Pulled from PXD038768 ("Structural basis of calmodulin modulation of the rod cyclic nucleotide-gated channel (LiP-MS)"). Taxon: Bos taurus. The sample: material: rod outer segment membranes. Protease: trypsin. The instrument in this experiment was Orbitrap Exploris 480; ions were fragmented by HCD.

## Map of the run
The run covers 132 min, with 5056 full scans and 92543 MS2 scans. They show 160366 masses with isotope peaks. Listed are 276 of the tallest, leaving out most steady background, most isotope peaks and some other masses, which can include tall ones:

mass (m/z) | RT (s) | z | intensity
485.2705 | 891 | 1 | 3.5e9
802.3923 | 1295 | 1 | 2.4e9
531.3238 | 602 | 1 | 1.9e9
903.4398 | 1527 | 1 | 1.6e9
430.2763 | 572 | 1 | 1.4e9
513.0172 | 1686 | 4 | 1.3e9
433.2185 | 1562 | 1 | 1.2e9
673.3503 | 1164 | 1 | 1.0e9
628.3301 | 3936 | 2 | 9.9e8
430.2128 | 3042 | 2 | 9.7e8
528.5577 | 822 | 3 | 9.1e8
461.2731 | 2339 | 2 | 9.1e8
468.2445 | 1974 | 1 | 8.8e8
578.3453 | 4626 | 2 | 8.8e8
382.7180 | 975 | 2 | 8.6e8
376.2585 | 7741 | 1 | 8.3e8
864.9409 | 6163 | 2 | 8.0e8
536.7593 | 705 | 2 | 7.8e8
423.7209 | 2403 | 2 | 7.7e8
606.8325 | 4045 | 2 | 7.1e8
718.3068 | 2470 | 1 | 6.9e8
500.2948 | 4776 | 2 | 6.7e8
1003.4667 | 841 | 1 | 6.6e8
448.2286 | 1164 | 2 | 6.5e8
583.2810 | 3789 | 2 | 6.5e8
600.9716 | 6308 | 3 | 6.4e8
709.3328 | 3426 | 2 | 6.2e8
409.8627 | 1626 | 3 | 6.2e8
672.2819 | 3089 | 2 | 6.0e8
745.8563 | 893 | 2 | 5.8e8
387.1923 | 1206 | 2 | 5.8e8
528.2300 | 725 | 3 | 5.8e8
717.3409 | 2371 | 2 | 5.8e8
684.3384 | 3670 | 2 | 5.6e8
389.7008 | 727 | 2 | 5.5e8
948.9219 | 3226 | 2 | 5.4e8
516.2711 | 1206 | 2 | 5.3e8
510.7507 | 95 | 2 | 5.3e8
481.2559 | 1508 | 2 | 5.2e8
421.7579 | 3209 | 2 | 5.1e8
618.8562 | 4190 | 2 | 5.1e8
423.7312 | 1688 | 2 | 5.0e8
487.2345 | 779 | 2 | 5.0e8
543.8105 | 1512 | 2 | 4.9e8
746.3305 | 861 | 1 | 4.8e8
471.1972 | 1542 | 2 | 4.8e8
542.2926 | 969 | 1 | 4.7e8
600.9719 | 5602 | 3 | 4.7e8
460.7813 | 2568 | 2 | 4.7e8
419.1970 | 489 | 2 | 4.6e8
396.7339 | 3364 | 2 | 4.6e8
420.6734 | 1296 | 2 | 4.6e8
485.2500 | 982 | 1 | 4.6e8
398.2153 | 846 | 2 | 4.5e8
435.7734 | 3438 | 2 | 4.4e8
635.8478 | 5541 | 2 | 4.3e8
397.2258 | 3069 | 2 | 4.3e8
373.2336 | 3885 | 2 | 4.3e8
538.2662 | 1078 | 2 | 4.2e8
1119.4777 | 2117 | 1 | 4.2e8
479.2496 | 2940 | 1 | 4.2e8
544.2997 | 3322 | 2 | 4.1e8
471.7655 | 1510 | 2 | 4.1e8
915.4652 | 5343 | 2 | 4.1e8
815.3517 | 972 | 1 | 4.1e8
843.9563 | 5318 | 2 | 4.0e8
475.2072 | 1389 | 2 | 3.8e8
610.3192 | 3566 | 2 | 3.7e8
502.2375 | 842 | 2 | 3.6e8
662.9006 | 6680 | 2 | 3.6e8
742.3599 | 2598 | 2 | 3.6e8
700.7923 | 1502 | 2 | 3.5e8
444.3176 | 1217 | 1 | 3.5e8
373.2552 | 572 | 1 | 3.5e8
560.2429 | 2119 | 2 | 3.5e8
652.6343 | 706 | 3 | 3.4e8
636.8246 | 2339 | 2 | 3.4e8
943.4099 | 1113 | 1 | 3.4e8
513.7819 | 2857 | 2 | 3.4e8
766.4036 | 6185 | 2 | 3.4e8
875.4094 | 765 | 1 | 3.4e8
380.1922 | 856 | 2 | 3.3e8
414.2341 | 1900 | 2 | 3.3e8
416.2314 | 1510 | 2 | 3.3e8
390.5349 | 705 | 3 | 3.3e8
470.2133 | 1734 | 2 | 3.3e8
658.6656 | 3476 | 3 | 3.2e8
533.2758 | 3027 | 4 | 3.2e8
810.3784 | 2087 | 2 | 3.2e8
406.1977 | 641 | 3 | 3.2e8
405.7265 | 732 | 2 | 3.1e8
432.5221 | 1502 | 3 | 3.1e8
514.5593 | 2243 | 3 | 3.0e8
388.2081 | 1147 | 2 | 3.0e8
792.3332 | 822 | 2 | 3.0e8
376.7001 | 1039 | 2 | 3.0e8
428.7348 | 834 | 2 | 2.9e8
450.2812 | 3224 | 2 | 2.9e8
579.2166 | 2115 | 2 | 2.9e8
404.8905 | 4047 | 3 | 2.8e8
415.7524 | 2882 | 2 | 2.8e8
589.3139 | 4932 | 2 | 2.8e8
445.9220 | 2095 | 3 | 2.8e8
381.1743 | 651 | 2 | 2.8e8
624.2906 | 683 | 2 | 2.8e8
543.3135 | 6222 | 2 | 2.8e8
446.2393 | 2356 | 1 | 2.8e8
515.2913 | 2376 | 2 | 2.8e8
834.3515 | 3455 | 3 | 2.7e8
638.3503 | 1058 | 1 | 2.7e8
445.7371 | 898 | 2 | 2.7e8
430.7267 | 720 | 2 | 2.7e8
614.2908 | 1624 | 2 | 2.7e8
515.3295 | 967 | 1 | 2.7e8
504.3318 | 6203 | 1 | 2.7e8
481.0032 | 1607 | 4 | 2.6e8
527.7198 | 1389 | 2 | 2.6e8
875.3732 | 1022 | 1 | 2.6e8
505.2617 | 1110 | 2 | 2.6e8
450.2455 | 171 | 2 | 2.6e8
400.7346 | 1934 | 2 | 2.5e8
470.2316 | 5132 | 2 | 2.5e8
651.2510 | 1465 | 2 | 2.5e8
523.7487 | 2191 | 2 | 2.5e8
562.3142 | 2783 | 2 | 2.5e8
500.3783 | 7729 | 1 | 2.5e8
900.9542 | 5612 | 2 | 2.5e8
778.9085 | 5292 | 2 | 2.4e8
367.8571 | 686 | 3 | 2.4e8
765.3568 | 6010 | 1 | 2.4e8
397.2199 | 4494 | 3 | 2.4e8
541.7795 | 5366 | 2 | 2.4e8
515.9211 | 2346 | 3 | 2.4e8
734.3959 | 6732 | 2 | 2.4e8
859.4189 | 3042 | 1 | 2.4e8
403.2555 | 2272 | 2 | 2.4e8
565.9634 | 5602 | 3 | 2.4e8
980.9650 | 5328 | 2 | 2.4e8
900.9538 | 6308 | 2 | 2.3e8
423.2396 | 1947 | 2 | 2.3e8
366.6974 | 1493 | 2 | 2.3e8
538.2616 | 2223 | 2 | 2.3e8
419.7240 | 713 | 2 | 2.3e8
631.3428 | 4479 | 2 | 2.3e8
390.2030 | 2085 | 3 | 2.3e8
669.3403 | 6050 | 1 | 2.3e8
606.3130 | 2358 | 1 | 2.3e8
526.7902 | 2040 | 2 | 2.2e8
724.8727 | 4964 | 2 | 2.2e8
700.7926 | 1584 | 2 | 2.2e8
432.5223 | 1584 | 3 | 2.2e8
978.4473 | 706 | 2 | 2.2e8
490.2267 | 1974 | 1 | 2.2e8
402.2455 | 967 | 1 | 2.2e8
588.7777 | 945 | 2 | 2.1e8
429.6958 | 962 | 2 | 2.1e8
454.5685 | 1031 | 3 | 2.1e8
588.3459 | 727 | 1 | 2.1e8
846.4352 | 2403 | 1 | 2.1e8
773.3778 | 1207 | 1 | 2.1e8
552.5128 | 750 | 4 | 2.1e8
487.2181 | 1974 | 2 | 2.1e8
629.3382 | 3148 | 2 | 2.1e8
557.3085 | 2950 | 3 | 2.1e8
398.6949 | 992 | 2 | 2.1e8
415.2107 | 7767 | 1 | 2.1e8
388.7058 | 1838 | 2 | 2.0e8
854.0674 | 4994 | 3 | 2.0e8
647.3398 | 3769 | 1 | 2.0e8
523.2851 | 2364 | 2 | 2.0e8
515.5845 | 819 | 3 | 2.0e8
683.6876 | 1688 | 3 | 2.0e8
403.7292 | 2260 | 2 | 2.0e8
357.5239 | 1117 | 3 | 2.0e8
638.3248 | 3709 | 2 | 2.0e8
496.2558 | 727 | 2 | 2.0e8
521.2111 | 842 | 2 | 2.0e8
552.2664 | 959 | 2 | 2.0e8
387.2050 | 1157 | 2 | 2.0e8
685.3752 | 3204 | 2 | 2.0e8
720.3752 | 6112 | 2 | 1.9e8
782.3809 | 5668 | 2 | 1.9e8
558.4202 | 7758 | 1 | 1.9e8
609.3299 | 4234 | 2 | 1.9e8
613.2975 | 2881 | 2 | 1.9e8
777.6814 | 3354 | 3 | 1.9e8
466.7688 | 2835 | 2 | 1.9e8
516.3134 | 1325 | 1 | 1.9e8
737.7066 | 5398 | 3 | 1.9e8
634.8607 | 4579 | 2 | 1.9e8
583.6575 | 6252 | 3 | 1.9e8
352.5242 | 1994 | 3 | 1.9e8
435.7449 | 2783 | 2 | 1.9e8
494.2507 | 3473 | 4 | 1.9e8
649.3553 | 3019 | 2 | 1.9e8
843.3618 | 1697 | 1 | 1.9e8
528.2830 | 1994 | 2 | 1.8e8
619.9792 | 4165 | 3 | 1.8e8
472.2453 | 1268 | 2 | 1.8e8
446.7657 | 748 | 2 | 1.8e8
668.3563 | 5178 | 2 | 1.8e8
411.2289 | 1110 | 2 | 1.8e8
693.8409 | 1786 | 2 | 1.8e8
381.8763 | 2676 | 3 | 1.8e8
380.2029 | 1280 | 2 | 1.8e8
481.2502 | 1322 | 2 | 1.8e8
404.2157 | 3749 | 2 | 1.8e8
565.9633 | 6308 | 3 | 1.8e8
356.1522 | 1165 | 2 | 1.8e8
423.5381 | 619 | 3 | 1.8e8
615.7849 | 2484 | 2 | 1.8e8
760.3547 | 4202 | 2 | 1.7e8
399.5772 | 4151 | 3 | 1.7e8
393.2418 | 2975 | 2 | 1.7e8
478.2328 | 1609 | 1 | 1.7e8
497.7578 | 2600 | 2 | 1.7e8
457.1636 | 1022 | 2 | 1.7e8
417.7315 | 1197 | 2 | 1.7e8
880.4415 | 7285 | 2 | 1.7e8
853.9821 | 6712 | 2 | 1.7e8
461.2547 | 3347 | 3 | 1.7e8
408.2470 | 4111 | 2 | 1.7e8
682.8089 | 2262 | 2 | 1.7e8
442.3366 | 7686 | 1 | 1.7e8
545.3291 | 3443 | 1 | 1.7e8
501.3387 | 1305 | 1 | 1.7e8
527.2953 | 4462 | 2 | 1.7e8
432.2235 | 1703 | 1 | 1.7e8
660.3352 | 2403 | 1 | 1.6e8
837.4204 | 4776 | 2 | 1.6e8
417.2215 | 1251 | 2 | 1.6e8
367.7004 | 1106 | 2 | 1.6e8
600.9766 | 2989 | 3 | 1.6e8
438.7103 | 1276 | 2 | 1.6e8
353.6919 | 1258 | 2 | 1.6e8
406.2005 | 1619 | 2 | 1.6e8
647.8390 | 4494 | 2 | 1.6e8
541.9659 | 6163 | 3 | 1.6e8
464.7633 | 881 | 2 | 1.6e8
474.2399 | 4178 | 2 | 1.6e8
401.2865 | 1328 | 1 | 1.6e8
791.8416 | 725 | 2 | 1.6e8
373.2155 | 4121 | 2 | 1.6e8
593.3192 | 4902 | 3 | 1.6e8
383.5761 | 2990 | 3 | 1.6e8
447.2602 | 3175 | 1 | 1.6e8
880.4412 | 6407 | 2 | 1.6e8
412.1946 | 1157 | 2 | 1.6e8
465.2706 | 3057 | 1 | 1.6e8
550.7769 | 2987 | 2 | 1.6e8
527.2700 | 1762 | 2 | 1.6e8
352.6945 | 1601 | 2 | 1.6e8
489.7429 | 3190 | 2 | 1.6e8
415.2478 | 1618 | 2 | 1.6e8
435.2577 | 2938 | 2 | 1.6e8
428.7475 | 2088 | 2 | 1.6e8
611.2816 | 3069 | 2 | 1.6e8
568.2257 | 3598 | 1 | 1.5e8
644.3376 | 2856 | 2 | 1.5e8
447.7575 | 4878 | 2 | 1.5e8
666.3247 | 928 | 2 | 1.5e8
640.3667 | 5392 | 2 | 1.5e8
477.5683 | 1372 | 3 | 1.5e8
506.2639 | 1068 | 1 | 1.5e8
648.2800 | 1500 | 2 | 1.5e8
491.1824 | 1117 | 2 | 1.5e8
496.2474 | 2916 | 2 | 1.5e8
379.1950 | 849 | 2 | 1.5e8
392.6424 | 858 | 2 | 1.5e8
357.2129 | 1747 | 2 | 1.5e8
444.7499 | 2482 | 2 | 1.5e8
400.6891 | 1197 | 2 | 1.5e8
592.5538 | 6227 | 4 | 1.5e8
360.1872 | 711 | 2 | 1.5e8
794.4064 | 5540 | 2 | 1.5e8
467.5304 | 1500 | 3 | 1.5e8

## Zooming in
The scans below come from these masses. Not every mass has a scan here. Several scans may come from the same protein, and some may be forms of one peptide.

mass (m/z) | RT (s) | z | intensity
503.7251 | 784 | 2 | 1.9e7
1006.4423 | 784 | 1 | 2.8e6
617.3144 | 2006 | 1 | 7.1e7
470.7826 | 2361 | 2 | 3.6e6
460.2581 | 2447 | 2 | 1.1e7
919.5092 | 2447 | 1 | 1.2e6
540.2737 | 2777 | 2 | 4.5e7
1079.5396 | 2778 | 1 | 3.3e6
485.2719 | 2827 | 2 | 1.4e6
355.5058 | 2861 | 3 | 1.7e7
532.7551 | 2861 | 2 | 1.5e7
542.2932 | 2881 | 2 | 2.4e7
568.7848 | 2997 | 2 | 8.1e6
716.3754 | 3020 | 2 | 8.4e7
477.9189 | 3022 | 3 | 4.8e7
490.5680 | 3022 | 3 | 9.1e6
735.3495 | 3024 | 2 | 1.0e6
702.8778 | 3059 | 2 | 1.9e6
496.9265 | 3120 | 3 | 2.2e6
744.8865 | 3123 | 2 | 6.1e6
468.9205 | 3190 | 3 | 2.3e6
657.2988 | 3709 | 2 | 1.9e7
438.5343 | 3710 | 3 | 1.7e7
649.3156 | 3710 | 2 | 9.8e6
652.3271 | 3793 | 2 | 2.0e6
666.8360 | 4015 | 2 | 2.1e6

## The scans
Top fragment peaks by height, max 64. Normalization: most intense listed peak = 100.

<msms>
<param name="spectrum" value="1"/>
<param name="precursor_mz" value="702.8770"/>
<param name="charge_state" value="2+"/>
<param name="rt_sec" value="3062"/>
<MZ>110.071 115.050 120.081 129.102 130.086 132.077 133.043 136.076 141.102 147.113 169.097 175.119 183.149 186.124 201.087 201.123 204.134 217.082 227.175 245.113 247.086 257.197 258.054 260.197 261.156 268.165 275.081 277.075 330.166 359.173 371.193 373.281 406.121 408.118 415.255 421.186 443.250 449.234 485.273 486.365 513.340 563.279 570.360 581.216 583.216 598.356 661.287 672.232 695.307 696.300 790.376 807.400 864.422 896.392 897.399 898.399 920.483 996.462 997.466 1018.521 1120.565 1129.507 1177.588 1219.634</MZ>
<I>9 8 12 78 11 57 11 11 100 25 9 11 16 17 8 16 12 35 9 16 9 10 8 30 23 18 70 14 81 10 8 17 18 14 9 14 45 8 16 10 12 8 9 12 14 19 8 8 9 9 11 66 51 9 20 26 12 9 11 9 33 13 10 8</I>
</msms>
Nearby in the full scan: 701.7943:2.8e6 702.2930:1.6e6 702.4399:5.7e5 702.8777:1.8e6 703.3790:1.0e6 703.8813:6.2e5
Assignments: 147.113 y1 +K, 261.156 y2 +N, 449.234 y4 +ST, 563.279 y5 +N, 807.400 y7 +PF, 920.483 y8 +I, 1120.565 y10 +AE, 1219.634 y11 +V, 186.124 b1 +[+57.0215]-K, 485.273 b4 +VAE, 598.356 b5 +I, 129.102 y1-H2O, 130.086 y1-NH3, 790.376 y7-NH3, 268.165 b2-NH3, 257.197 a2, 570.360 a5, 359.173 int PFN, 120.081 immonium F
Assignment: [+57.0215]-KVAEIPFNSTNK
Est. probability: 50%
Other candidates: K[+57.0215]VAEIPFNSTNK [40%]
Too few site-determining ions to place the modification firmly.
From: Sodium/potassium-transporting ATPase subunit alpha (ATP1A3, A0A3Q1N346)

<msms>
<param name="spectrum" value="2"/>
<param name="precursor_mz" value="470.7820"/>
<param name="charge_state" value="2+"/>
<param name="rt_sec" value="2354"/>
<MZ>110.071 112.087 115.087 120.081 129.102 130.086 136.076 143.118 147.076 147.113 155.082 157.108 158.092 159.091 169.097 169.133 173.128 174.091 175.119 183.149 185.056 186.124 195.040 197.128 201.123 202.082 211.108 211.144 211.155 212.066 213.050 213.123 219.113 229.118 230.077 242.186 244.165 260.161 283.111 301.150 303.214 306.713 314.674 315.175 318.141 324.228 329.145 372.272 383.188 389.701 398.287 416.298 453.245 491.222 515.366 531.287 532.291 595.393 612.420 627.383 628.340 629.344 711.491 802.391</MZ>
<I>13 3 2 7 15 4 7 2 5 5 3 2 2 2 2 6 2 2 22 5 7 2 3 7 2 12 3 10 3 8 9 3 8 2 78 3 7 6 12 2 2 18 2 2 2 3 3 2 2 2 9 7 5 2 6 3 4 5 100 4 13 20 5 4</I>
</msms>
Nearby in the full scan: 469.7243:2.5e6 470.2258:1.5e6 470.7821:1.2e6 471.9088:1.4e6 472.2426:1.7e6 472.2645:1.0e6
Assignments: 175.119 y1 +R, 303.214 y2 +K, 416.298 y3 +L, 515.366 y4 +V, 612.420 y5 +P, 306.713 y5²⁺, 711.491 y6 +V, 230.077 b2 +DN, 329.145 b3 +V, 157.108 y1-H2O, 158.092 y1-NH3, 398.287 y3-H2O, 595.393 y5-NH3, 212.066 b2-H2O, 213.050 b2-NH3, 202.082 a2, 301.150 a3, 169.133 int VP-CO, 197.128 int VP, 242.186 int LK, 112.087 immonium R-NH3
Assignment: DNVPVLKR
Est. probability: 99%
From: Sodium/potassium-transporting ATPase subunit alpha (ATP1A3, A0A3Q1N346)

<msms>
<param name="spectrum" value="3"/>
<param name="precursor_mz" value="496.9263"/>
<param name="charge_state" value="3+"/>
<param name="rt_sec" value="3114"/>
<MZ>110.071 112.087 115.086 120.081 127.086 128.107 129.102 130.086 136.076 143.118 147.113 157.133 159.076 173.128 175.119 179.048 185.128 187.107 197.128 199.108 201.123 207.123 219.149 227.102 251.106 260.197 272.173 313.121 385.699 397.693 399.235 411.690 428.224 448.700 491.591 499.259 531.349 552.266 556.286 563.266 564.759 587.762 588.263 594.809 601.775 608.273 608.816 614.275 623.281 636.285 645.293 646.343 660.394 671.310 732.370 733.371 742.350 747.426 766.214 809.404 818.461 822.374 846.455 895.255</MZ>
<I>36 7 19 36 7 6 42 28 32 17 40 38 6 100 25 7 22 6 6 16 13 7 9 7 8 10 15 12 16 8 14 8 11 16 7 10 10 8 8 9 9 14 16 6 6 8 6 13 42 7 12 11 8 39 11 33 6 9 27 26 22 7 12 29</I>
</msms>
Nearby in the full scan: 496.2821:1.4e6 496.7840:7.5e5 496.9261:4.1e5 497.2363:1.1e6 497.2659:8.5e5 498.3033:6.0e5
Assignments: 147.113 y1 +K, 260.197 y2 +L, 531.349 y5 +SAL, 660.394 y6 +E, 747.426 y7 +S, 818.461 y8 +A, 428.224 b3 +[+57.0215]-RDV, 499.259 b4 +A, 556.286 b5 +G, 671.310 b6 +D, 742.350 b7 +A, 129.102 y1-H2O, 130.086 y1-NH3, 112.087 immonium R-NH3
Assignment: [+57.0215]-RDVAGDASESALLK
Est. probability: 65%
Other candidates: RD[+57.0215]VAGDASESALLK [5%]
Too few site-determining ions to place the modification firmly.
From: Sodium/potassium-transporting ATPase subunit alpha (ATP1A3, A0A3Q1N346), if the peptide is right

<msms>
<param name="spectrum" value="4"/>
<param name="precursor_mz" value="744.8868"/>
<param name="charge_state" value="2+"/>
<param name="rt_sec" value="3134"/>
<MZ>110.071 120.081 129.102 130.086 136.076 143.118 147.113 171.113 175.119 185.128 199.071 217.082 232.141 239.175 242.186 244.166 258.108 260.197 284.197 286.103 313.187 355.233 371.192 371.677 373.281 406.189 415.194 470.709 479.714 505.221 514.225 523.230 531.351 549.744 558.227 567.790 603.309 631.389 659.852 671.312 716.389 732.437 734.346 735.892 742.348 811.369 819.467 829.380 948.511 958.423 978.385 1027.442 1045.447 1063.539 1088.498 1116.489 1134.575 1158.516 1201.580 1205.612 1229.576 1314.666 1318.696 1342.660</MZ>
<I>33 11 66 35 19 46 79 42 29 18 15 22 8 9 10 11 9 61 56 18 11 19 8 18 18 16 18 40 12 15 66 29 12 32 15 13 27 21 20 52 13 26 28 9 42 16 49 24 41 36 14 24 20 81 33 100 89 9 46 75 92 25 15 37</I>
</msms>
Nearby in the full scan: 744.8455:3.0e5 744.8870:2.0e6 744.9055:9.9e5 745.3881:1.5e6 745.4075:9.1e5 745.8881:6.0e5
Assignments: 147.113 y1 +K, 260.197 y2 +L, 373.281 y3 +L, 531.351 y5 +SA, 671.312 b6, 742.348 b7 +A, 371.677 b7²⁺, 829.380 b8 +S, 415.194 b8²⁺, 958.423 b9 +E, 479.714 b9²⁺, 1045.447 b10 +S, 523.230 b10²⁺, 1116.489 b11 +A, 1229.576 b12 +L, 1342.660 b13 +L, 129.102 y1-H2O, 130.086 y1-NH3, 242.186 y2-H2O, 811.369 b8-H2O, 406.189 b8-H2O²⁺, 470.709 b9-H2O²⁺, 1027.442 b10-H2O, 514.225 b10-H2O²⁺, 549.744 b11-H2O²⁺, 1088.498 a11, 1201.580 a12, 1314.666 a13, 143.118 int VA-CO, 171.113 int VA, 185.128 int AL, 199.071 int SE-H2O, 217.082 int SE
Assignment: RDVAGD[+57.0215]ASESALLK
Est. probability: 25%
Other candidates: RD[+57.0215]VAGDASESALLK [20%]
Too few site-determining ions to place the modification firmly.
From: Sodium/potassium-transporting ATPase subunit alpha (ATP1A3, A0A3Q1N346), if the peptide is right

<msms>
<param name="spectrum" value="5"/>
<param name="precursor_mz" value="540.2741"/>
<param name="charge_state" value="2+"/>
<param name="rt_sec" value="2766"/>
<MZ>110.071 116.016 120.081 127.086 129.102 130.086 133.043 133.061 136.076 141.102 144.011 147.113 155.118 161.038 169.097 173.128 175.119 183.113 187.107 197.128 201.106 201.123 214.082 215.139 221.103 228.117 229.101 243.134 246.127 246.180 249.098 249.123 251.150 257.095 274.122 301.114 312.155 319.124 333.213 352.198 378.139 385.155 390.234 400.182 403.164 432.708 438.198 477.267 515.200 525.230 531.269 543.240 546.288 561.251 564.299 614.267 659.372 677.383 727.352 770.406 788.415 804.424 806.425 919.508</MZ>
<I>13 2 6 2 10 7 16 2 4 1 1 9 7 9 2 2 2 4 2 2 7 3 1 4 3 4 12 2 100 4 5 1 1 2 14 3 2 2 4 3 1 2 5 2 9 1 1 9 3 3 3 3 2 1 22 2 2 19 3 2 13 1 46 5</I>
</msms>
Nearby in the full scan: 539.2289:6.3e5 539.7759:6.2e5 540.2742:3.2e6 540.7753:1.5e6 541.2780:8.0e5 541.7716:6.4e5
Assignments: 147.113 y1 +K, 246.180 y2 +V, 333.213 y3 +S, 390.234 y4 +G, 477.267 y5 +S, 564.299 y6 +S, 677.383 y7 +L, 806.425 y8 +E, 919.508 y9 +I, 274.122 b2 +C[+57.0215]I, 403.164 b3 +E, 129.102 y1-H2O, 130.086 y1-NH3, 546.288 y6-H2O, 659.372 y7-H2O, 788.415 y8-H2O, 385.155 b3-H2O, 133.043 a1, 246.127 a2, 531.269 p-H2O²⁺, 169.097 int SV-H2O, 173.128 int LS-CO, 183.113 int LS-H2O, 187.107 int SV, 201.123 int LS, 215.139 int IE-CO, 243.134 int IE, 319.124 int SSGS
Assignment: C[+57.0215]IELSSGSVK
Est. probability: 99%
From: Sodium/potassium-transporting ATPase subunit alpha (ATP1A3, A0A3Q1N346)

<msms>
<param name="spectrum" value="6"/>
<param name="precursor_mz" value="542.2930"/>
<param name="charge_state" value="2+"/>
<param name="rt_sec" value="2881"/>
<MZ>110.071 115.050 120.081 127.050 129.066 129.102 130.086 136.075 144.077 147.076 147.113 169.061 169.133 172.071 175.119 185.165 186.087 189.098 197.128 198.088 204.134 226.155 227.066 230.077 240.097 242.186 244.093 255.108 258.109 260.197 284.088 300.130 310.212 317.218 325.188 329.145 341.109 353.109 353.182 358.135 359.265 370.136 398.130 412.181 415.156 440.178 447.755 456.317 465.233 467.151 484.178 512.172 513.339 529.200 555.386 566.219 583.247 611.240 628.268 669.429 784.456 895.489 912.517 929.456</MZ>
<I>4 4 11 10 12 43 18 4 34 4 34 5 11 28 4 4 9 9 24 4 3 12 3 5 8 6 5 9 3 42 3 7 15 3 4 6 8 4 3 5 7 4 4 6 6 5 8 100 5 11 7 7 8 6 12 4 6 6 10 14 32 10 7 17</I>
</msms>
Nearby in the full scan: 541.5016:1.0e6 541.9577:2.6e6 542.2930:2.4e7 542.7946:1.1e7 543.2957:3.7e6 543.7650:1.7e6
Assignments: 147.113 y1 +K, 260.197 y2 +L, 359.265 y3 +V, 456.317 y4 +P, 555.386 y5 +V, 669.429 y6 +N, 784.456 y7 +D, 912.517 y8 +Q, 115.050 b1 +[+57.0215]-G, 172.071 b2 +G, 300.130 b3 +Q, 415.156 b4 +D, 529.200 b5 +N, 628.268 b6 +V, 129.102 y1-H2O, 130.086 y1-NH3, 242.186 y2-H2O, 895.489 y8-NH3, 447.755 y8-H2O²⁺, 398.130 b4-NH3, 512.172 b5-NH3, 611.240 b6-NH3, 144.077 a2, 169.133 int VP-CO, 186.087 int GQ, 197.128 int VP, 230.077 int DN, 244.093 int QD, 310.212 int PVL, 329.145 int DNV, 358.135 int QDN
Assignment: [+57.0215]-GGQDNVPVLK
Est. probability: 80%
From: Sodium/potassium-transporting ATPase subunit alpha (ATP1A3, A0A3Q1N346), if the peptide is right

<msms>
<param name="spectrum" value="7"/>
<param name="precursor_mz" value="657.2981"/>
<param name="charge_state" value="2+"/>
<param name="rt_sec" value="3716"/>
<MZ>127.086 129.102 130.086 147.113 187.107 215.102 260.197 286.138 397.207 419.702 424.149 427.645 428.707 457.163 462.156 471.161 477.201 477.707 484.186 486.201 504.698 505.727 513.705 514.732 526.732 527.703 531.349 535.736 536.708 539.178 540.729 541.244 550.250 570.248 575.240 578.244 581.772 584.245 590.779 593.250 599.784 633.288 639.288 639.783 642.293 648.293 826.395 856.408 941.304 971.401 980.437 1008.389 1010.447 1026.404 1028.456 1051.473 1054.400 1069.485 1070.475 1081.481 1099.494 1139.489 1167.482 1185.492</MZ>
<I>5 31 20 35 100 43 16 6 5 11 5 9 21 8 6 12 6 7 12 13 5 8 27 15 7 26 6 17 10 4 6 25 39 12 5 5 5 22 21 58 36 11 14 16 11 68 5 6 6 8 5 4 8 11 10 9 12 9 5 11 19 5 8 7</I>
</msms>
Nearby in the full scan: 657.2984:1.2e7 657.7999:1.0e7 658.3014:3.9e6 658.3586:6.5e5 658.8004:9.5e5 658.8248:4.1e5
Assignments: 147.113 y1 +K, 260.197 y2 +L, 531.349 y5 +SAL, 856.408 y8 +ASE[+37.9469], 428.707 y8²⁺, 1028.456 y10 +GD, 514.732 y10²⁺, 1099.494 y11 +A, 550.250 y11²⁺, 599.784 y12²⁺ +V, 215.102 b2 +DV, 286.138 b3 +A, 1054.400 b11, 1167.482 b12 +L, 129.102 y1-H2O, 130.086 y1-NH3, 419.702 y8-H2O²⁺, 477.707 y9-NH3²⁺, 1010.447 y10-H2O, 505.727 y10-H2O²⁺, 1081.481 y11-H2O, 541.244 y11-H2O²⁺, 590.779 y12-H2O²⁺, 187.107 a2, 1026.404 a11, 1139.489 a12, 648.293 p-H2O²⁺
Assignment: DVAGDASESALLK, carrying a calcium ion in place of two protons (+37.947 Da) at an undetermined site
Est. probability: 90%
From: Sodium/potassium-transporting ATPase subunit alpha (ATP1A3, A0A3Q1N346)

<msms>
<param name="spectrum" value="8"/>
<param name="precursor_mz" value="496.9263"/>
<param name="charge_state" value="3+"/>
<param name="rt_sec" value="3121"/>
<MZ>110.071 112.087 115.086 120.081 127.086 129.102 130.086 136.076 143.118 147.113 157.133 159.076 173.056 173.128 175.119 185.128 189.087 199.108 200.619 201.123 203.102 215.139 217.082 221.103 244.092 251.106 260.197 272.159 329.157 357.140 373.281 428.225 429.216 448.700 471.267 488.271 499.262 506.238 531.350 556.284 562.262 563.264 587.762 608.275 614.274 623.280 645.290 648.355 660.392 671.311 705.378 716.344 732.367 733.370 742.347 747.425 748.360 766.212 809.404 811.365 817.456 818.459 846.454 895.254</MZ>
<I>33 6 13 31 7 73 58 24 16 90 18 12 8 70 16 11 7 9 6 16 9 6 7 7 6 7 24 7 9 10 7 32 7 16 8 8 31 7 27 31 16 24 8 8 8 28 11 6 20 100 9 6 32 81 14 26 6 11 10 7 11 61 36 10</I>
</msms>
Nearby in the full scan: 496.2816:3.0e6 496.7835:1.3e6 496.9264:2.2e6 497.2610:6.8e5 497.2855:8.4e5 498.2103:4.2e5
Compared with scan 7, this peptide measures about 175.18 Da heavier. The peaks in common include that scan's y1, y2 and y5.
Assignments: 147.113 y1 +K, 260.197 y2 +L, 373.281 y3 +L, 531.350 y5 +SA, 660.392 y6 +E, 747.425 y7 +S, 818.459 y8 +A, 329.157 b2 +[+57.0215]-RD, 428.225 b3 +V, 499.262 b4 +A, 556.284 b5 +G, 671.311 b6 +D, 742.347 b7 +A, 129.102 y1-H2O, 130.086 y1-NH3, 811.365 b8-H2O, 471.267 a4, 157.133 int AL-CO, 159.076 int AS, 173.056 int GD, 185.128 int AL, 189.087 int SE-CO, 217.082 int SE, 244.092 int AGD, 272.159 int SAL, 112.087 immonium R-NH3
Assignment: [+57.0215]-RDVAGDASESALLK
Est. probability: 65%
Other candidates: RD[+57.0215]VAGDASESALLK [5%]
Too few site-determining ions to place the modification firmly.
From: Sodium/potassium-transporting ATPase subunit alpha (ATP1A3, A0A3Q1N346), if the peptide is right

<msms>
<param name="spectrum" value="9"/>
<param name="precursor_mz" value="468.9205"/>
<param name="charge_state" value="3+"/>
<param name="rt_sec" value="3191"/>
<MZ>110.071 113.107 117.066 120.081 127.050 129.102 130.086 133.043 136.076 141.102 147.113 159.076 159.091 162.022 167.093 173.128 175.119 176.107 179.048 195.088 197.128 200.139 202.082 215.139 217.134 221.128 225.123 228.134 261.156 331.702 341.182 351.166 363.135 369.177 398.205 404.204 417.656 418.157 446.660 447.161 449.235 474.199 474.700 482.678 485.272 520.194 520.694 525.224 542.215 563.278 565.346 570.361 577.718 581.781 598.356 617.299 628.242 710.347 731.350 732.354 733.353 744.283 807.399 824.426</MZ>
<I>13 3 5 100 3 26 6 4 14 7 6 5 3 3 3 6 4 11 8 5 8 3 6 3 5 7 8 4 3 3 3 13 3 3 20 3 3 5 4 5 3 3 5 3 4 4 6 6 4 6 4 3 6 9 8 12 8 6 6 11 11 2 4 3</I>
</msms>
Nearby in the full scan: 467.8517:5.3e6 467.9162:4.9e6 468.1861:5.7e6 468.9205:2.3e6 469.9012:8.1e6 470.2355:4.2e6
Assignments: 147.113 y1 +K, 261.156 y2 +N, 449.235 y4 +ST, 225.123 y4²⁺, 563.278 y5 +N, 710.347 y6 +F, 807.399 y7 +P, 404.204 y7²⁺, 485.272 b4, 598.356 b5 +I, 129.102 y1-H2O, 130.086 y1-NH3, 141.102 b3-H2O²⁺, 570.361 a5, 120.081 immonium F
Assignment: KVAE[+57.0215]IPFNSTNK
Est. probability: 30%
Other candidates: [+57.0215]-KVAEIPFNSTNK [20%]; K[+57.0215]VAEIPFNSTNK [5%]
Too few site-determining ions to place the modification firmly.
From: Sodium/potassium-transporting ATPase subunit alpha (ATP1A3, A0A3Q1N346), if the peptide is right

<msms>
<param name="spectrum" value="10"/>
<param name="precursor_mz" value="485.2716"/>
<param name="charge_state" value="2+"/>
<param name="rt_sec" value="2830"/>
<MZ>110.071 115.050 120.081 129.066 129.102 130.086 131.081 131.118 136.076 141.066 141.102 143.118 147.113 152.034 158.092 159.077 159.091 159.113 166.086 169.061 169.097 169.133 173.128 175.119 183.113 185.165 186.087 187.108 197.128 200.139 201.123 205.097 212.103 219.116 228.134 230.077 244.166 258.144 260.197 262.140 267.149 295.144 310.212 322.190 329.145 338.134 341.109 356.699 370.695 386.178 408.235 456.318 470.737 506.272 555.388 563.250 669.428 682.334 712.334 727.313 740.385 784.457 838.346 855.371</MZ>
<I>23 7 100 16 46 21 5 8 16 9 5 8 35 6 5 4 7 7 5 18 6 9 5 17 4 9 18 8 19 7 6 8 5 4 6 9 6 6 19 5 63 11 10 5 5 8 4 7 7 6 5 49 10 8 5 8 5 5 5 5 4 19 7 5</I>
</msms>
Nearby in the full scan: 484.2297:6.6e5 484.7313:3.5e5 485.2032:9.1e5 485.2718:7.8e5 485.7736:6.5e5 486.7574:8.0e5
Assignments: 147.113 y1 +K, 260.197 y2 +L, 456.318 y4 +PV, 555.388 y5 +V, 669.428 y6 +N, 784.457 y7 +D, 186.087 b2 +GQ, 129.102 y1-H2O, 130.086 y1-NH3, 169.061 b2-NH3, 158.092 a2, 310.212 int PVL, 329.145 int DNV
Assignment: GQDNVPVLK
Est. probability: 99%
From: Sodium/potassium-transporting ATPase subunit alpha (ATP1A3, A0A3Q1N346)

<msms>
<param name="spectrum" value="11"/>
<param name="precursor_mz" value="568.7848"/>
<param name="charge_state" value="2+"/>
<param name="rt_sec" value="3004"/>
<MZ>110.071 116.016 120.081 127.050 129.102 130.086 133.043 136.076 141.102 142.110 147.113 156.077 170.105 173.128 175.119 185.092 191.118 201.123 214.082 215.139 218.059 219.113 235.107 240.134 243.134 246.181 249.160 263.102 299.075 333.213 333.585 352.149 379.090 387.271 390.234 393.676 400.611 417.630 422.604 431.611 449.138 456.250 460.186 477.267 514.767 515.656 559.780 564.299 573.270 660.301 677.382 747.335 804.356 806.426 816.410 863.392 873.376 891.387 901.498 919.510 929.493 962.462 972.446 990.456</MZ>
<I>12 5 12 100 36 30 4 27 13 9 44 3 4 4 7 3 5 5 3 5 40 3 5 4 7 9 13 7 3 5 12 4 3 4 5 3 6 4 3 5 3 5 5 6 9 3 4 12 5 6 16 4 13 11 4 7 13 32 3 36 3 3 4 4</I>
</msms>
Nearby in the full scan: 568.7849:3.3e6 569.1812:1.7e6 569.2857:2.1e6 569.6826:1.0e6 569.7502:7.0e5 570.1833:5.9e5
Relative to scan 5, the neutral mass is about 57.02 Da heavier. Recurring here: scan 5's y2, y3, y4, y5, y6, y7, y8 and y9. Shifted by that mass: scan 5's b3 to 460.186.
Assignments: 147.113 y1 +K, 246.181 y2 +V, 333.213 y3 +S, 390.234 y4 +G, 477.267 y5 +S, 564.299 y6 +S, 677.382 y7 +L, 806.426 y8 +E, 919.510 y9 +I, 218.059 b1 +[+57.0215]-C[+57.0215], 460.186 b3 +IE, 573.270 b4 +L, 660.301 b5 +S, 747.335 b6 +S, 804.356 b7 +G, 891.387 b8 +S, 990.456 b9 +V, 129.102 y1-H2O, 130.086 y1-NH3, 901.498 y9-H2O, 873.376 b8-H2O, 972.446 b9-H2O, 863.392 a8, 962.462 a9, 559.780 p-H2O²⁺, 173.128 int LS-CO, 201.123 int LS, 215.139 int IE-CO, 243.134 int IE, 133.043 immonium C(cam)
Assignment: [+57.0215]-C[+57.0215]IELSSGSVK
Est. probability: 90%
From: Sodium/potassium-transporting ATPase subunit alpha (ATP1A3, A0A3Q1N346)

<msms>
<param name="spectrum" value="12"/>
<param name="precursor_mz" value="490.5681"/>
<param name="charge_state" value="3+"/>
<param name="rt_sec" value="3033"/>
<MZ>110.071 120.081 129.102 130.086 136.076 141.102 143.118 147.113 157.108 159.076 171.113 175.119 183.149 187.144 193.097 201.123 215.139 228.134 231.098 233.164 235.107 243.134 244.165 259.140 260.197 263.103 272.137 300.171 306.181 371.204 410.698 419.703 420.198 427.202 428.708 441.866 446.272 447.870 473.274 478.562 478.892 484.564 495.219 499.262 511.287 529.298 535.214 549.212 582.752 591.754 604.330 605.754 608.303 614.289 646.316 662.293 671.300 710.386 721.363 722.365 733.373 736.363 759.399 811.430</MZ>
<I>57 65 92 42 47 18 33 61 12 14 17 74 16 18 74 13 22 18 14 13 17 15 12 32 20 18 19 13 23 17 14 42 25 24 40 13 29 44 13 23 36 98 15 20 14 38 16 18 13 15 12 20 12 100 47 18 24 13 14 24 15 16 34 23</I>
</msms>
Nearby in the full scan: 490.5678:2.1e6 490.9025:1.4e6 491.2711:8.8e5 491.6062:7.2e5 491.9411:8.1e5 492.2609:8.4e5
Relative to scan 7, this peptide measures about 156.10 Da heavier. Recurring here: that scan's y1, y2 and y8²⁺. Shifted by that mass: scan 7's b2 to 371.204 (b3 here).
Assignments: 147.113 y1 +K, 260.197 y2 +L, 187.144 y3²⁺ +L, 428.708 y8²⁺, 272.137 b2 +RD, 371.204 b3 +V, 499.262 b5 +AG, 614.289 b6 +D, 549.212 b11²⁺, 605.754 b12²⁺ +L, 662.293 b13²⁺ +L, 129.102 y1-H2O, 130.086 y1-NH3, 419.703 y8-H2O²⁺, 420.198 y8-NH3²⁺, 484.564 p-H2O³⁺, 228.134 int VAG
Assignment: RDVAGDASESALLK + a calcium ion in place of two protons (+37.947 Da) (site open)
Est. probability: 90%
From: Sodium/potassium-transporting ATPase subunit alpha (ATP1A3, A0A3Q1N346)

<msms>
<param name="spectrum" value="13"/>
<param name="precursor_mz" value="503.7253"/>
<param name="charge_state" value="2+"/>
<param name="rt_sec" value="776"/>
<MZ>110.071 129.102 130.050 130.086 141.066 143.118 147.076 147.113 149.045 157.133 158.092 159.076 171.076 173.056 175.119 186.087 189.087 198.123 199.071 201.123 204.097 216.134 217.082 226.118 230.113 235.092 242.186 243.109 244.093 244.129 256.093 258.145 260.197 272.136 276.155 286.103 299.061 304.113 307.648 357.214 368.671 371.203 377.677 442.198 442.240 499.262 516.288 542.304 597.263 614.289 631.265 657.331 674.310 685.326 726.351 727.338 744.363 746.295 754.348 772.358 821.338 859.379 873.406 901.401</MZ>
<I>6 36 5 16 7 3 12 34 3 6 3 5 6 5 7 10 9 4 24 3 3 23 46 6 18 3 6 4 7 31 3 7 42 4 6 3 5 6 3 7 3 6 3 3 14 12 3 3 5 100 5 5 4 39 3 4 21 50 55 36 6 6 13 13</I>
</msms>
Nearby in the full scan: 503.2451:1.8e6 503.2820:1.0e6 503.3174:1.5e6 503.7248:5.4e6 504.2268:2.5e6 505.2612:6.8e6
Against scan 12, the neutral mass is about 463.25 Da lighter. Recurring here: scan 12's b2, b3, b5 and b6.
Assignments: 235.092 y2 +ES, 272.136 b2 +RD, 371.203 b3 +V, 442.240 b4 +A, 499.262 b5 +G, 614.289 b6 +D, 307.648 b6²⁺, 685.326 b7 +A, 772.358 b8 +S, 901.401 b9 +E, 217.082 y2-H2O, 304.113 y3-H2O, 597.263 b6-NH3, 754.348 b8-H2O, 377.677 b8-H2O²⁺, 442.198 b9-H2O²⁺, 657.331 a7, 744.363 a8, 873.406 a9, 141.066 int AS-H2O, 159.076 int AS, 173.056 int GD, 244.093 int AGD
Assignment: RDVAGDASES
Est. probability: 99%
From: Sodium/potassium-transporting ATPase subunit alpha (ATP1A3, A0A3Q1N346)

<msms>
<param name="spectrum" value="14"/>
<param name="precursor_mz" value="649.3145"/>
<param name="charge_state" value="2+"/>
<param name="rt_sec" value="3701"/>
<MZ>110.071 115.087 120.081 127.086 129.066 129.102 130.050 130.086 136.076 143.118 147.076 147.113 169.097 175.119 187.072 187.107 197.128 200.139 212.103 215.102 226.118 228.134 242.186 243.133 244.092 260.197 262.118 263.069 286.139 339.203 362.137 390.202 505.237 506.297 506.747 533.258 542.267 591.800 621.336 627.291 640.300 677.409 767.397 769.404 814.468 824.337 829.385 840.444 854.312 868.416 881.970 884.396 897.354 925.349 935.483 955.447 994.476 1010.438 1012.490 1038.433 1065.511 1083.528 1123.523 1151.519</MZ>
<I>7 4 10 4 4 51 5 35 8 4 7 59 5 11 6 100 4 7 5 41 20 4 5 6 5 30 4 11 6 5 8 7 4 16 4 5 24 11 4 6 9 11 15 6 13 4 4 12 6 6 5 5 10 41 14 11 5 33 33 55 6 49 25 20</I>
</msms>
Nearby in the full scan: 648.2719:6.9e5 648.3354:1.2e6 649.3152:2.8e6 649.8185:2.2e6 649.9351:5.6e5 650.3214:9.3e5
Assignments: no ion series assigned
Assignment: no reliable match

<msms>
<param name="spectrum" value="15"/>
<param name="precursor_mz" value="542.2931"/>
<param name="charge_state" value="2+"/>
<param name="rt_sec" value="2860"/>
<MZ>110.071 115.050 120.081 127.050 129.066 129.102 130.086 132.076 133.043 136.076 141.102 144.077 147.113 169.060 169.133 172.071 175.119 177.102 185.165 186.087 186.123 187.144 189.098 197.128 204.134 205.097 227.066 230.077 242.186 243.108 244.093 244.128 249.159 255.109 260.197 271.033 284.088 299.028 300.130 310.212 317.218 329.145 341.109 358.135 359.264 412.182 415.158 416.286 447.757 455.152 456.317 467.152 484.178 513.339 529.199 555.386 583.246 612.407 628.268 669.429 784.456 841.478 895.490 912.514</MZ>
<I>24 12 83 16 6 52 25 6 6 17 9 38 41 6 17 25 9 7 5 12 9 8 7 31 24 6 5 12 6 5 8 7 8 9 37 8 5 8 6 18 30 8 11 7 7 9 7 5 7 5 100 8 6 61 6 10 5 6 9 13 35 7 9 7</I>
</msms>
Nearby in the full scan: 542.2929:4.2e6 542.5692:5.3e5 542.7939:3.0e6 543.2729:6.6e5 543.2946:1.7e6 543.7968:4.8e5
Compared with scan 10, this peptide measures about 114.04 Da heavier. Recurring here: scan 10's y1, y2, y4, y5, y6 and y7. Moved by the same mass: scan 10's b2 to 300.130 (b3 here).
Assignments: 147.113 y1 +K, 260.197 y2 +L, 359.264 y3 +V, 456.317 y4 +P, 555.386 y5 +V, 669.429 y6 +N, 784.456 y7 +D, 912.514 y8 +Q, 115.050 b1 +[+57.0215]-G, 172.071 b2 +G, 300.130 b3 +Q, 415.158 b4 +D, 529.199 b5 +N, 628.268 b6 +V, 129.102 y1-H2O, 130.086 y1-NH3, 242.186 y2-H2O, 895.490 y8-NH3, 447.757 y8-H2O²⁺, 144.077 a2, 310.212 int PVL, 329.145 int DNV, 358.135 int QDN
Assignment: [+57.0215]-GGQDNVPVLK
Est. probability: 90%
From: Sodium/potassium-transporting ATPase subunit alpha (ATP1A3, A0A3Q1N346)

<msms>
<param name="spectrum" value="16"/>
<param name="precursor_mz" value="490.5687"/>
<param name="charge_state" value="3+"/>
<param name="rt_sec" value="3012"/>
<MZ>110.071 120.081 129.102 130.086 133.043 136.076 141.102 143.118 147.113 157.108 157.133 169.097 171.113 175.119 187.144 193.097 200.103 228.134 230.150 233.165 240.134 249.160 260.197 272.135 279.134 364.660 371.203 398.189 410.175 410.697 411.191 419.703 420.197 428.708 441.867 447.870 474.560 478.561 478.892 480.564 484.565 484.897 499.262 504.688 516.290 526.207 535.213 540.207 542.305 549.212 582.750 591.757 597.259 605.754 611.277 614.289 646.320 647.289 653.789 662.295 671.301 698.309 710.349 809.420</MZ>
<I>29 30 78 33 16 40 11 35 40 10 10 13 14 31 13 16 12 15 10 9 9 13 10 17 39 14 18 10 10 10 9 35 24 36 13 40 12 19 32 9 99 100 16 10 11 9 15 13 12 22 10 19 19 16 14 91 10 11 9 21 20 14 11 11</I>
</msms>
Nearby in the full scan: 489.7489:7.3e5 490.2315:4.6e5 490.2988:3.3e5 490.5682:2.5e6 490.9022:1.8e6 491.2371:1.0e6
Same precursor as scan 12 and at about the same time. Shared peaks include that scan's b6, b11²⁺, b12²⁺, b13²⁺, y1, y2, y3²⁺ and y8²⁺.
Assignments: 147.113 y1 +K, 260.197 y2 +L, 187.144 y3²⁺ +L, 428.708 y8²⁺, 272.135 b2 +RD, 371.203 b3 +V, 499.262 b5 +AG, 614.289 b6 +D, 549.212 b11²⁺, 605.754 b12²⁺ +L, 662.295 b13²⁺ +L, 129.102 y1-H2O, 130.086 y1-NH3, 419.703 y8-H2O²⁺, 420.197 y8-NH3²⁺, 597.259 b6-NH3, 504.688 b10-H2O²⁺, 540.207 b11-H2O²⁺, 653.789 b13-NH3²⁺, 484.565 p-H2O³⁺, 484.897 p-NH3³⁺, 143.118 int VA-CO, 171.113 int VA, 228.134 int VAG
Assignment: RDVAGDASESALLK + a calcium ion in place of two protons (+37.947 Da) (site open)
Est. probability: 90%
From: Sodium/potassium-transporting ATPase subunit alpha (ATP1A3, A0A3Q1N346)

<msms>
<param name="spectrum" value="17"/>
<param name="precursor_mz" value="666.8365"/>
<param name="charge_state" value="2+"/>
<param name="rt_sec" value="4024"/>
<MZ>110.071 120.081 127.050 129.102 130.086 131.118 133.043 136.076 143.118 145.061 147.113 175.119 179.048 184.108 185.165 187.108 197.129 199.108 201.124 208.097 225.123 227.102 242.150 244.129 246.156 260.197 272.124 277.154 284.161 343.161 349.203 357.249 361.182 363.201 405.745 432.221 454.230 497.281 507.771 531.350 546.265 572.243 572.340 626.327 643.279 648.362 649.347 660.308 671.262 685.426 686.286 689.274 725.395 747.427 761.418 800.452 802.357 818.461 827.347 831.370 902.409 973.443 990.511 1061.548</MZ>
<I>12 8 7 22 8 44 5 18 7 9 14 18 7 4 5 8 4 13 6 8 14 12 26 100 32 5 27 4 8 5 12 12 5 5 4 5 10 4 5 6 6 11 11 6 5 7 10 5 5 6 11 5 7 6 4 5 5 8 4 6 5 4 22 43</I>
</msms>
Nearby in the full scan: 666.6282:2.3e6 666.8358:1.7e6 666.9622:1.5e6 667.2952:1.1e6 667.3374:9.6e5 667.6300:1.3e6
Compared with scan 7, this peptide measures about 19.08 Da heavier. The peaks in common include scan 7's y1, y2 and y5.
Assignments: 147.113 y1 +K, 260.197 y2 +L, 531.350 y5 +SAL, 747.427 y7 +SE, 818.461 y8 +A, 990.511 y10 +GD, 1061.548 y11 +A, 272.124 b2 +[+57.0215]-DV, 343.161 b3 +A, 129.102 y1-H2O, 130.086 y1-NH3, 800.452 y8-H2O, 145.061 a1, 244.129 a2
Assignment: [+57.0215]-DVAGDASESALLK
Est. probability: 60%
Other candidates: D[+57.0215]VAGDASESALLK [10%]
Too few site-determining ions to place the modification firmly.
From: Sodium/potassium-transporting ATPase subunit alpha (ATP1A3, A0A3Q1N346), if the peptide is right

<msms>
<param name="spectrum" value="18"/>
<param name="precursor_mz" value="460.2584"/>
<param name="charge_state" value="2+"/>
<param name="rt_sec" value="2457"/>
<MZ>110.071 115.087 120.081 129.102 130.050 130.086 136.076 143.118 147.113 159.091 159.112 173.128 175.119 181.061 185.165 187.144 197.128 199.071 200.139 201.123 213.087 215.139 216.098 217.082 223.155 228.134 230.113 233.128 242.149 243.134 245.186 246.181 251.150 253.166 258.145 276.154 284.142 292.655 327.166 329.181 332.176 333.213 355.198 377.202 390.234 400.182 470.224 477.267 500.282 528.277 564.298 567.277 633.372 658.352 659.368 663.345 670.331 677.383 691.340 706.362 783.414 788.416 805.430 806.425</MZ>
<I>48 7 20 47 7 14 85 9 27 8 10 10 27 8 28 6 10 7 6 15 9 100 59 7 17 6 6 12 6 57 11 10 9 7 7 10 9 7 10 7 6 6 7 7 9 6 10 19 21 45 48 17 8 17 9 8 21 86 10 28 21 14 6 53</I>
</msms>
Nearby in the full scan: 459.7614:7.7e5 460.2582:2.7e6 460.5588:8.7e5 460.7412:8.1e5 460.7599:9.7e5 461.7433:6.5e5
Compared with scan 5, this peptide measures about 160.03 Da lighter. Shared peaks include scan 5's y1, y2, y3, y4, y5, y6, y7 and y8. Shifted by that mass: that scan's b3 to 243.134 (b2 here).
Assignments: 147.113 y1 +K, 246.181 y2 +V, 333.213 y3 +S, 390.234 y4 +G, 477.267 y5 +S, 564.298 y6 +S, 677.383 y7 +L, 806.425 y8 +E, 243.134 b2 +IE, 129.102 y1-H2O, 130.086 y1-NH3, 659.368 y7-H2O, 788.416 y8-H2O, 215.139 a2
Assignment: IELSSGSVK
Est. probability: 99%
From: Sodium/potassium-transporting ATPase subunit alpha (ATP1A3, A0A3Q1N346)

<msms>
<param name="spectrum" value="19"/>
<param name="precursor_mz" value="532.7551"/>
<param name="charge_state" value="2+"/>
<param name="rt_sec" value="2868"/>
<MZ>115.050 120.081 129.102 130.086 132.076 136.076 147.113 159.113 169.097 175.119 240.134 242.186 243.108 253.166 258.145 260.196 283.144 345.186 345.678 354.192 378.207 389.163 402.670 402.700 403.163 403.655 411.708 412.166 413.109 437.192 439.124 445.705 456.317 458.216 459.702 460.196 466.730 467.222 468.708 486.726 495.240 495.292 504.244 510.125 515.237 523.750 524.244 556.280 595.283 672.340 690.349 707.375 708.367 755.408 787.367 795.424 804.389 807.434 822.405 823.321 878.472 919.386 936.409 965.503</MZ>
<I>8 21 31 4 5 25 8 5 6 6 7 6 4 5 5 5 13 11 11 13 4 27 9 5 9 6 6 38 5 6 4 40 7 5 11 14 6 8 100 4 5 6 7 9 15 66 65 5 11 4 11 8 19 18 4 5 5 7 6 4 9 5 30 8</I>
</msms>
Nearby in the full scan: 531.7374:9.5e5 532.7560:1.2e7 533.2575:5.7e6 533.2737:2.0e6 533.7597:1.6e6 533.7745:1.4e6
Assignments: no ion series assigned
Assignment: unknown

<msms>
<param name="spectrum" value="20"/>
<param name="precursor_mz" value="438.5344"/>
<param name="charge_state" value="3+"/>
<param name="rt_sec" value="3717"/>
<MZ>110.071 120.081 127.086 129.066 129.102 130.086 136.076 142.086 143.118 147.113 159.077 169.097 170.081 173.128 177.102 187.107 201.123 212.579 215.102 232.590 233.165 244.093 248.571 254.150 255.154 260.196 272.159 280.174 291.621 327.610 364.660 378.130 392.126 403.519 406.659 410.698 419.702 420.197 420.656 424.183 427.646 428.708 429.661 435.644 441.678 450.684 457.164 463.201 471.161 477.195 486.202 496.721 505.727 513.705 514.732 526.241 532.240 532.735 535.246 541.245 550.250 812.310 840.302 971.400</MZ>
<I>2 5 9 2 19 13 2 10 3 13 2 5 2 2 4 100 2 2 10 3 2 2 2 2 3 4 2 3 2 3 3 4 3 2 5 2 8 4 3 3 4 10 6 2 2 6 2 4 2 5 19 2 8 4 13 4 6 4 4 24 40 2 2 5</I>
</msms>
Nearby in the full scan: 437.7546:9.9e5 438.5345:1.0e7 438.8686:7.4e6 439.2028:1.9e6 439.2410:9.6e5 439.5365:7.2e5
Assignments: 147.113 y1 +K, 260.196 y2 +L, 514.732 y10²⁺, 550.250 y11²⁺ +A, 215.102 b2 +DV, 129.102 y1-H2O, 130.086 y1-NH3, 505.727 y10-H2O²⁺, 541.245 y11-H2O²⁺, 187.107 a2, 129.066 int AG, 159.077 int AS, 254.150 int SAL-H2O, 272.159 int SAL
Assignment: DVAGDASESALLK with a calcium ion in place of two protons (+37.947 Da); the site is not settled
Est. probability: 40%
From: Sodium/potassium-transporting ATPase subunit alpha (ATP1A3, A0A3Q1N346), if the peptide is right

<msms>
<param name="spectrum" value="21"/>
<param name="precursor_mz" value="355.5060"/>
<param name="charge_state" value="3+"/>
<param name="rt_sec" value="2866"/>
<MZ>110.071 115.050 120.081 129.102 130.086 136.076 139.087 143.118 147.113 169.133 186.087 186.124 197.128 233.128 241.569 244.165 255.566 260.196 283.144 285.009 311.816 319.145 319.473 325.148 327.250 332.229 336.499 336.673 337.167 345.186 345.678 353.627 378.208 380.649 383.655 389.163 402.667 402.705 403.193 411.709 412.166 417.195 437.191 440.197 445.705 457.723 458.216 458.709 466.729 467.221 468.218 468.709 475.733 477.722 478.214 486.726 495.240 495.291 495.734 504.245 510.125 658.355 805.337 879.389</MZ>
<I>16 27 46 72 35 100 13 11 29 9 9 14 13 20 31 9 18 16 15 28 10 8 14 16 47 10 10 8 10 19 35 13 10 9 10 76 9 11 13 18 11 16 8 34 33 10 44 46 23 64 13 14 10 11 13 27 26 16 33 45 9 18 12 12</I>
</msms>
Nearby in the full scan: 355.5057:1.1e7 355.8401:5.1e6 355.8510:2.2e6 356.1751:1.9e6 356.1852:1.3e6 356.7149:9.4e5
Against scan 15, the neutral mass is about 19.08 Da lighter. Recurring here: that scan's y1 and y2. Moved by the same mass: that scan's b5 to 510.125.
Assignments: 147.113 y1 +K, 260.196 y2 +L, 411.709 y7²⁺, 475.733 y8²⁺ +Q, 504.245 y9²⁺ +G, 336.499 y9³⁺, 115.050 b2 +GG, 510.125 b5 +QD[+37.9469]N, 129.102 y1-H2O, 130.086 y1-NH3, 403.193 y7-NH3²⁺, 466.729 y8-H2O²⁺, 467.221 y8-NH3²⁺, 495.240 y9-H2O²⁺, 495.734 y9-NH3²⁺
Assignment: GGQDNVPVLK and a calcium ion in place of two protons (+37.947 Da), position not fixed by the fragments
Est. probability: 90%
From: Sodium/potassium-transporting ATPase subunit alpha (ATP1A3, A0A3Q1N346)

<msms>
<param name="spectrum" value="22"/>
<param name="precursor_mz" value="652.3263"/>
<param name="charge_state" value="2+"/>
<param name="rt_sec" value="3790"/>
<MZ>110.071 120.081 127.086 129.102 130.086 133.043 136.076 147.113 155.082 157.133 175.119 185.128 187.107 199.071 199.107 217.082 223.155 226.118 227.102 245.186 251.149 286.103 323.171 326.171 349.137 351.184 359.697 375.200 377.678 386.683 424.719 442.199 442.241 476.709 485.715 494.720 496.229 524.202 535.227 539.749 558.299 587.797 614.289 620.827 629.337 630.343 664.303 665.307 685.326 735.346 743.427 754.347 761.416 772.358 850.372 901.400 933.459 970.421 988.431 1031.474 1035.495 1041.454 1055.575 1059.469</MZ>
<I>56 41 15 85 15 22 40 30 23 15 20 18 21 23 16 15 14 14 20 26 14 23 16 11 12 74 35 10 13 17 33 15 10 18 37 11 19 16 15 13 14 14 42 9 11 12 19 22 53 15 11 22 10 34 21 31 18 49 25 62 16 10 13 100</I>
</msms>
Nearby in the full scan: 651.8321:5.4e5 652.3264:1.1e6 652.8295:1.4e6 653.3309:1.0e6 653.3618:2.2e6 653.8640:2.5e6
Against scan 13, this peptide measures about 297.20 Da heavier. The peaks in common include scan 13's b4, b6, b7, b8 and b9.
Assignments: 245.186 y2 +LL, 933.459 y10, 442.241 b4, 614.289 b6 +GD, 685.326 b7 +A, 772.358 b8 +S, 386.683 b8²⁺, 901.400 b9 +E, 988.431 b10 +S, 494.720 b10²⁺, 1059.469 b11 +A, 754.347 b8-H2O, 377.678 b8-H2O²⁺, 442.199 b9-H2O²⁺, 970.421 b10-H2O, 485.715 b10-H2O²⁺, 1041.454 b11-H2O, 1031.474 a11
Assignment: RDVAGDASESALL
Est. probability: 99%
From: Sodium/potassium-transporting ATPase subunit alpha (ATP1A3, A0A3Q1N346)

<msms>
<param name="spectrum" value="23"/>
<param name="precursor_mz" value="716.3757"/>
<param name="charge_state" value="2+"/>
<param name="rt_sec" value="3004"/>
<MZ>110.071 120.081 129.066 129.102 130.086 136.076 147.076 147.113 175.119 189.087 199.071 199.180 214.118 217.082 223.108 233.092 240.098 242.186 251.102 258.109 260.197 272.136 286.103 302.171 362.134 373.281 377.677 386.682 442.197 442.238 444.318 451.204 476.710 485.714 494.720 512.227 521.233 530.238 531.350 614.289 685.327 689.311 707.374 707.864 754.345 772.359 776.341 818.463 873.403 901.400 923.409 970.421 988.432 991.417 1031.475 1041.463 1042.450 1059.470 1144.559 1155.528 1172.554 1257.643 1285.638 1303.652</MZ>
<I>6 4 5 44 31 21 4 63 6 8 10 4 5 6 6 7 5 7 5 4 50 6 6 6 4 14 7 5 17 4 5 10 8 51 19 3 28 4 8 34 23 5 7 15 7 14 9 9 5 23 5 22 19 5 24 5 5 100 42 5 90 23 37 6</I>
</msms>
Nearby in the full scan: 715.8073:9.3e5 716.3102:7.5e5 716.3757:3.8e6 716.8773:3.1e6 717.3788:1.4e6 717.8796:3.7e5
Against scan 12, the neutral mass is about 37.95 Da lighter. Shared peaks include that scan's b2, b6, y1 and y2. Moved by the same mass, divided by the ion's charge: scan 12's b11²⁺ to 530.238.
Assignments: 147.113 y1 +K, 260.197 y2 +L, 373.281 y3 +L, 444.318 y4 +A, 531.350 y5 +S, 818.463 y8 +ASE, 272.136 b2 +RD, 442.238 b4 +VA, 614.289 b6 +GD, 685.327 b7 +A, 772.359 b8 +S, 386.682 b8²⁺, 901.400 b9 +E, 451.204 b9²⁺, 988.432 b10 +S, 494.720 b10²⁺, 1059.470 b11 +A, 530.238 b11²⁺, 1172.554 b12 +L, 1285.638 b13 +L, 129.102 y1-H2O, 130.086 y1-NH3, 242.186 y2-H2O, 754.345 b8-H2O, 377.677 b8-H2O²⁺, 442.197 b9-H2O²⁺, 970.421 b10-H2O, 485.714 b10-H2O²⁺, 1041.463 b11-H2O, 1042.450 b11-NH3, 521.233 b11-H2O²⁺, 1155.528 b12-NH3, 873.403 a9, 1031.475 a11, 1144.559 a12, 1257.643 a13, 707.374 p-H2O²⁺, 707.864 p-NH3²⁺, 129.066 int AG, 189.087 int SE-CO, 199.071 int SE-H2O, 217.082 int SE
Assignment: RDVAGDASESALLK
Est. probability: 99%
From: Sodium/potassium-transporting ATPase subunit alpha (ATP1A3, A0A3Q1N346)

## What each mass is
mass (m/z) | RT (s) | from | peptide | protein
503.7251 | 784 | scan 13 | RDVAGDASES | ATP1A3
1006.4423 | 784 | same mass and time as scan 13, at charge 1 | RDVAGDASES | ATP1A3
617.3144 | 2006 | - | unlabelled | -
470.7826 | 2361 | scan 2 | DNVPVLKR | ATP1A3
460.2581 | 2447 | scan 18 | IELSSGSVK | ATP1A3
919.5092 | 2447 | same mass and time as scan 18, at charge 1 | IELSSGSVK | ATP1A3
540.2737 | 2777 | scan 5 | C[+57.0215]IELSSGSVK | ATP1A3
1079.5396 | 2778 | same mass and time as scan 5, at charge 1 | C[+57.0215]IELSSGSVK | ATP1A3
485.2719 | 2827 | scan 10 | GQDNVPVLK | ATP1A3
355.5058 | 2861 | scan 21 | GGQDNVPVLK with a calcium ion in place of two protons (+37.947 Da) (unlocalised) | ATP1A3
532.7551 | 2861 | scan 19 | unlabelled | -
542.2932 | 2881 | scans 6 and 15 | [+57.0215]-GGQDNVPVLK | ATP1A3
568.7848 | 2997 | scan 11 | [+57.0215]-C[+57.0215]IELSSGSVK | ATP1A3
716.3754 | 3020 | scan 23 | RDVAGDASESALLK | ATP1A3
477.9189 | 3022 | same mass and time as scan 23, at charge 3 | RDVAGDASESALLK | ATP1A3
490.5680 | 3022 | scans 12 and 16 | RDVAGDASESALLK with a calcium ion in place of two protons (+37.947 Da); the site is not settled | ATP1A3
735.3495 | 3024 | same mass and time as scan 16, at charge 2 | RDVAGDASESALLK, carrying a calcium ion in place of two protons (+37.947 Da) at an undetermined site | ATP1A3
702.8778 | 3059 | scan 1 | [+57.0215]-KVAEIPFNSTNK (site uncertain) | ATP1A3
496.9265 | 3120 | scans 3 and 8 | [+57.0215]-RDVAGDASESALLK (uncertain) | ATP1A3, if the peptide is right
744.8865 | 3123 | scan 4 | RDVAGD[+57.0215]ASESALLK (only a guess) | ATP1A3, if the peptide is right
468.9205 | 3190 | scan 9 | KVAE[+57.0215]IPFNSTNK (only a guess) | ATP1A3, if the peptide is right
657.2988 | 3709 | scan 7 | DVAGDASESALLK plus a calcium ion in place of two protons (+37.947 Da), site not determined | ATP1A3
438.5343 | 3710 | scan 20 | DVAGDASESALLK plus a calcium ion in place of two protons (+37.947 Da), site not determined (only a guess) | ATP1A3, if the peptide is right
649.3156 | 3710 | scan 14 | unlabelled | -
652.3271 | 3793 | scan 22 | RDVAGDASESALL | ATP1A3
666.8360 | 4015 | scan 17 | [+57.0215]-DVAGDASESALLK (uncertain) | ATP1A3, if the peptide is right

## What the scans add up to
- Scans 1, 2, 5, 7, 10, 11, 12, 13, 15, 16, 18, 21, 22 and 23: 10 peptides of Sodium/potassium-transporting ATPase subunit alpha (ATP1A3, A0A3Q1N346). These scans cover residues 426-459 and 467-478 of its 1014 residues. Scans 3, 4, 6, 8, 9, 17 and 20 may belong here too.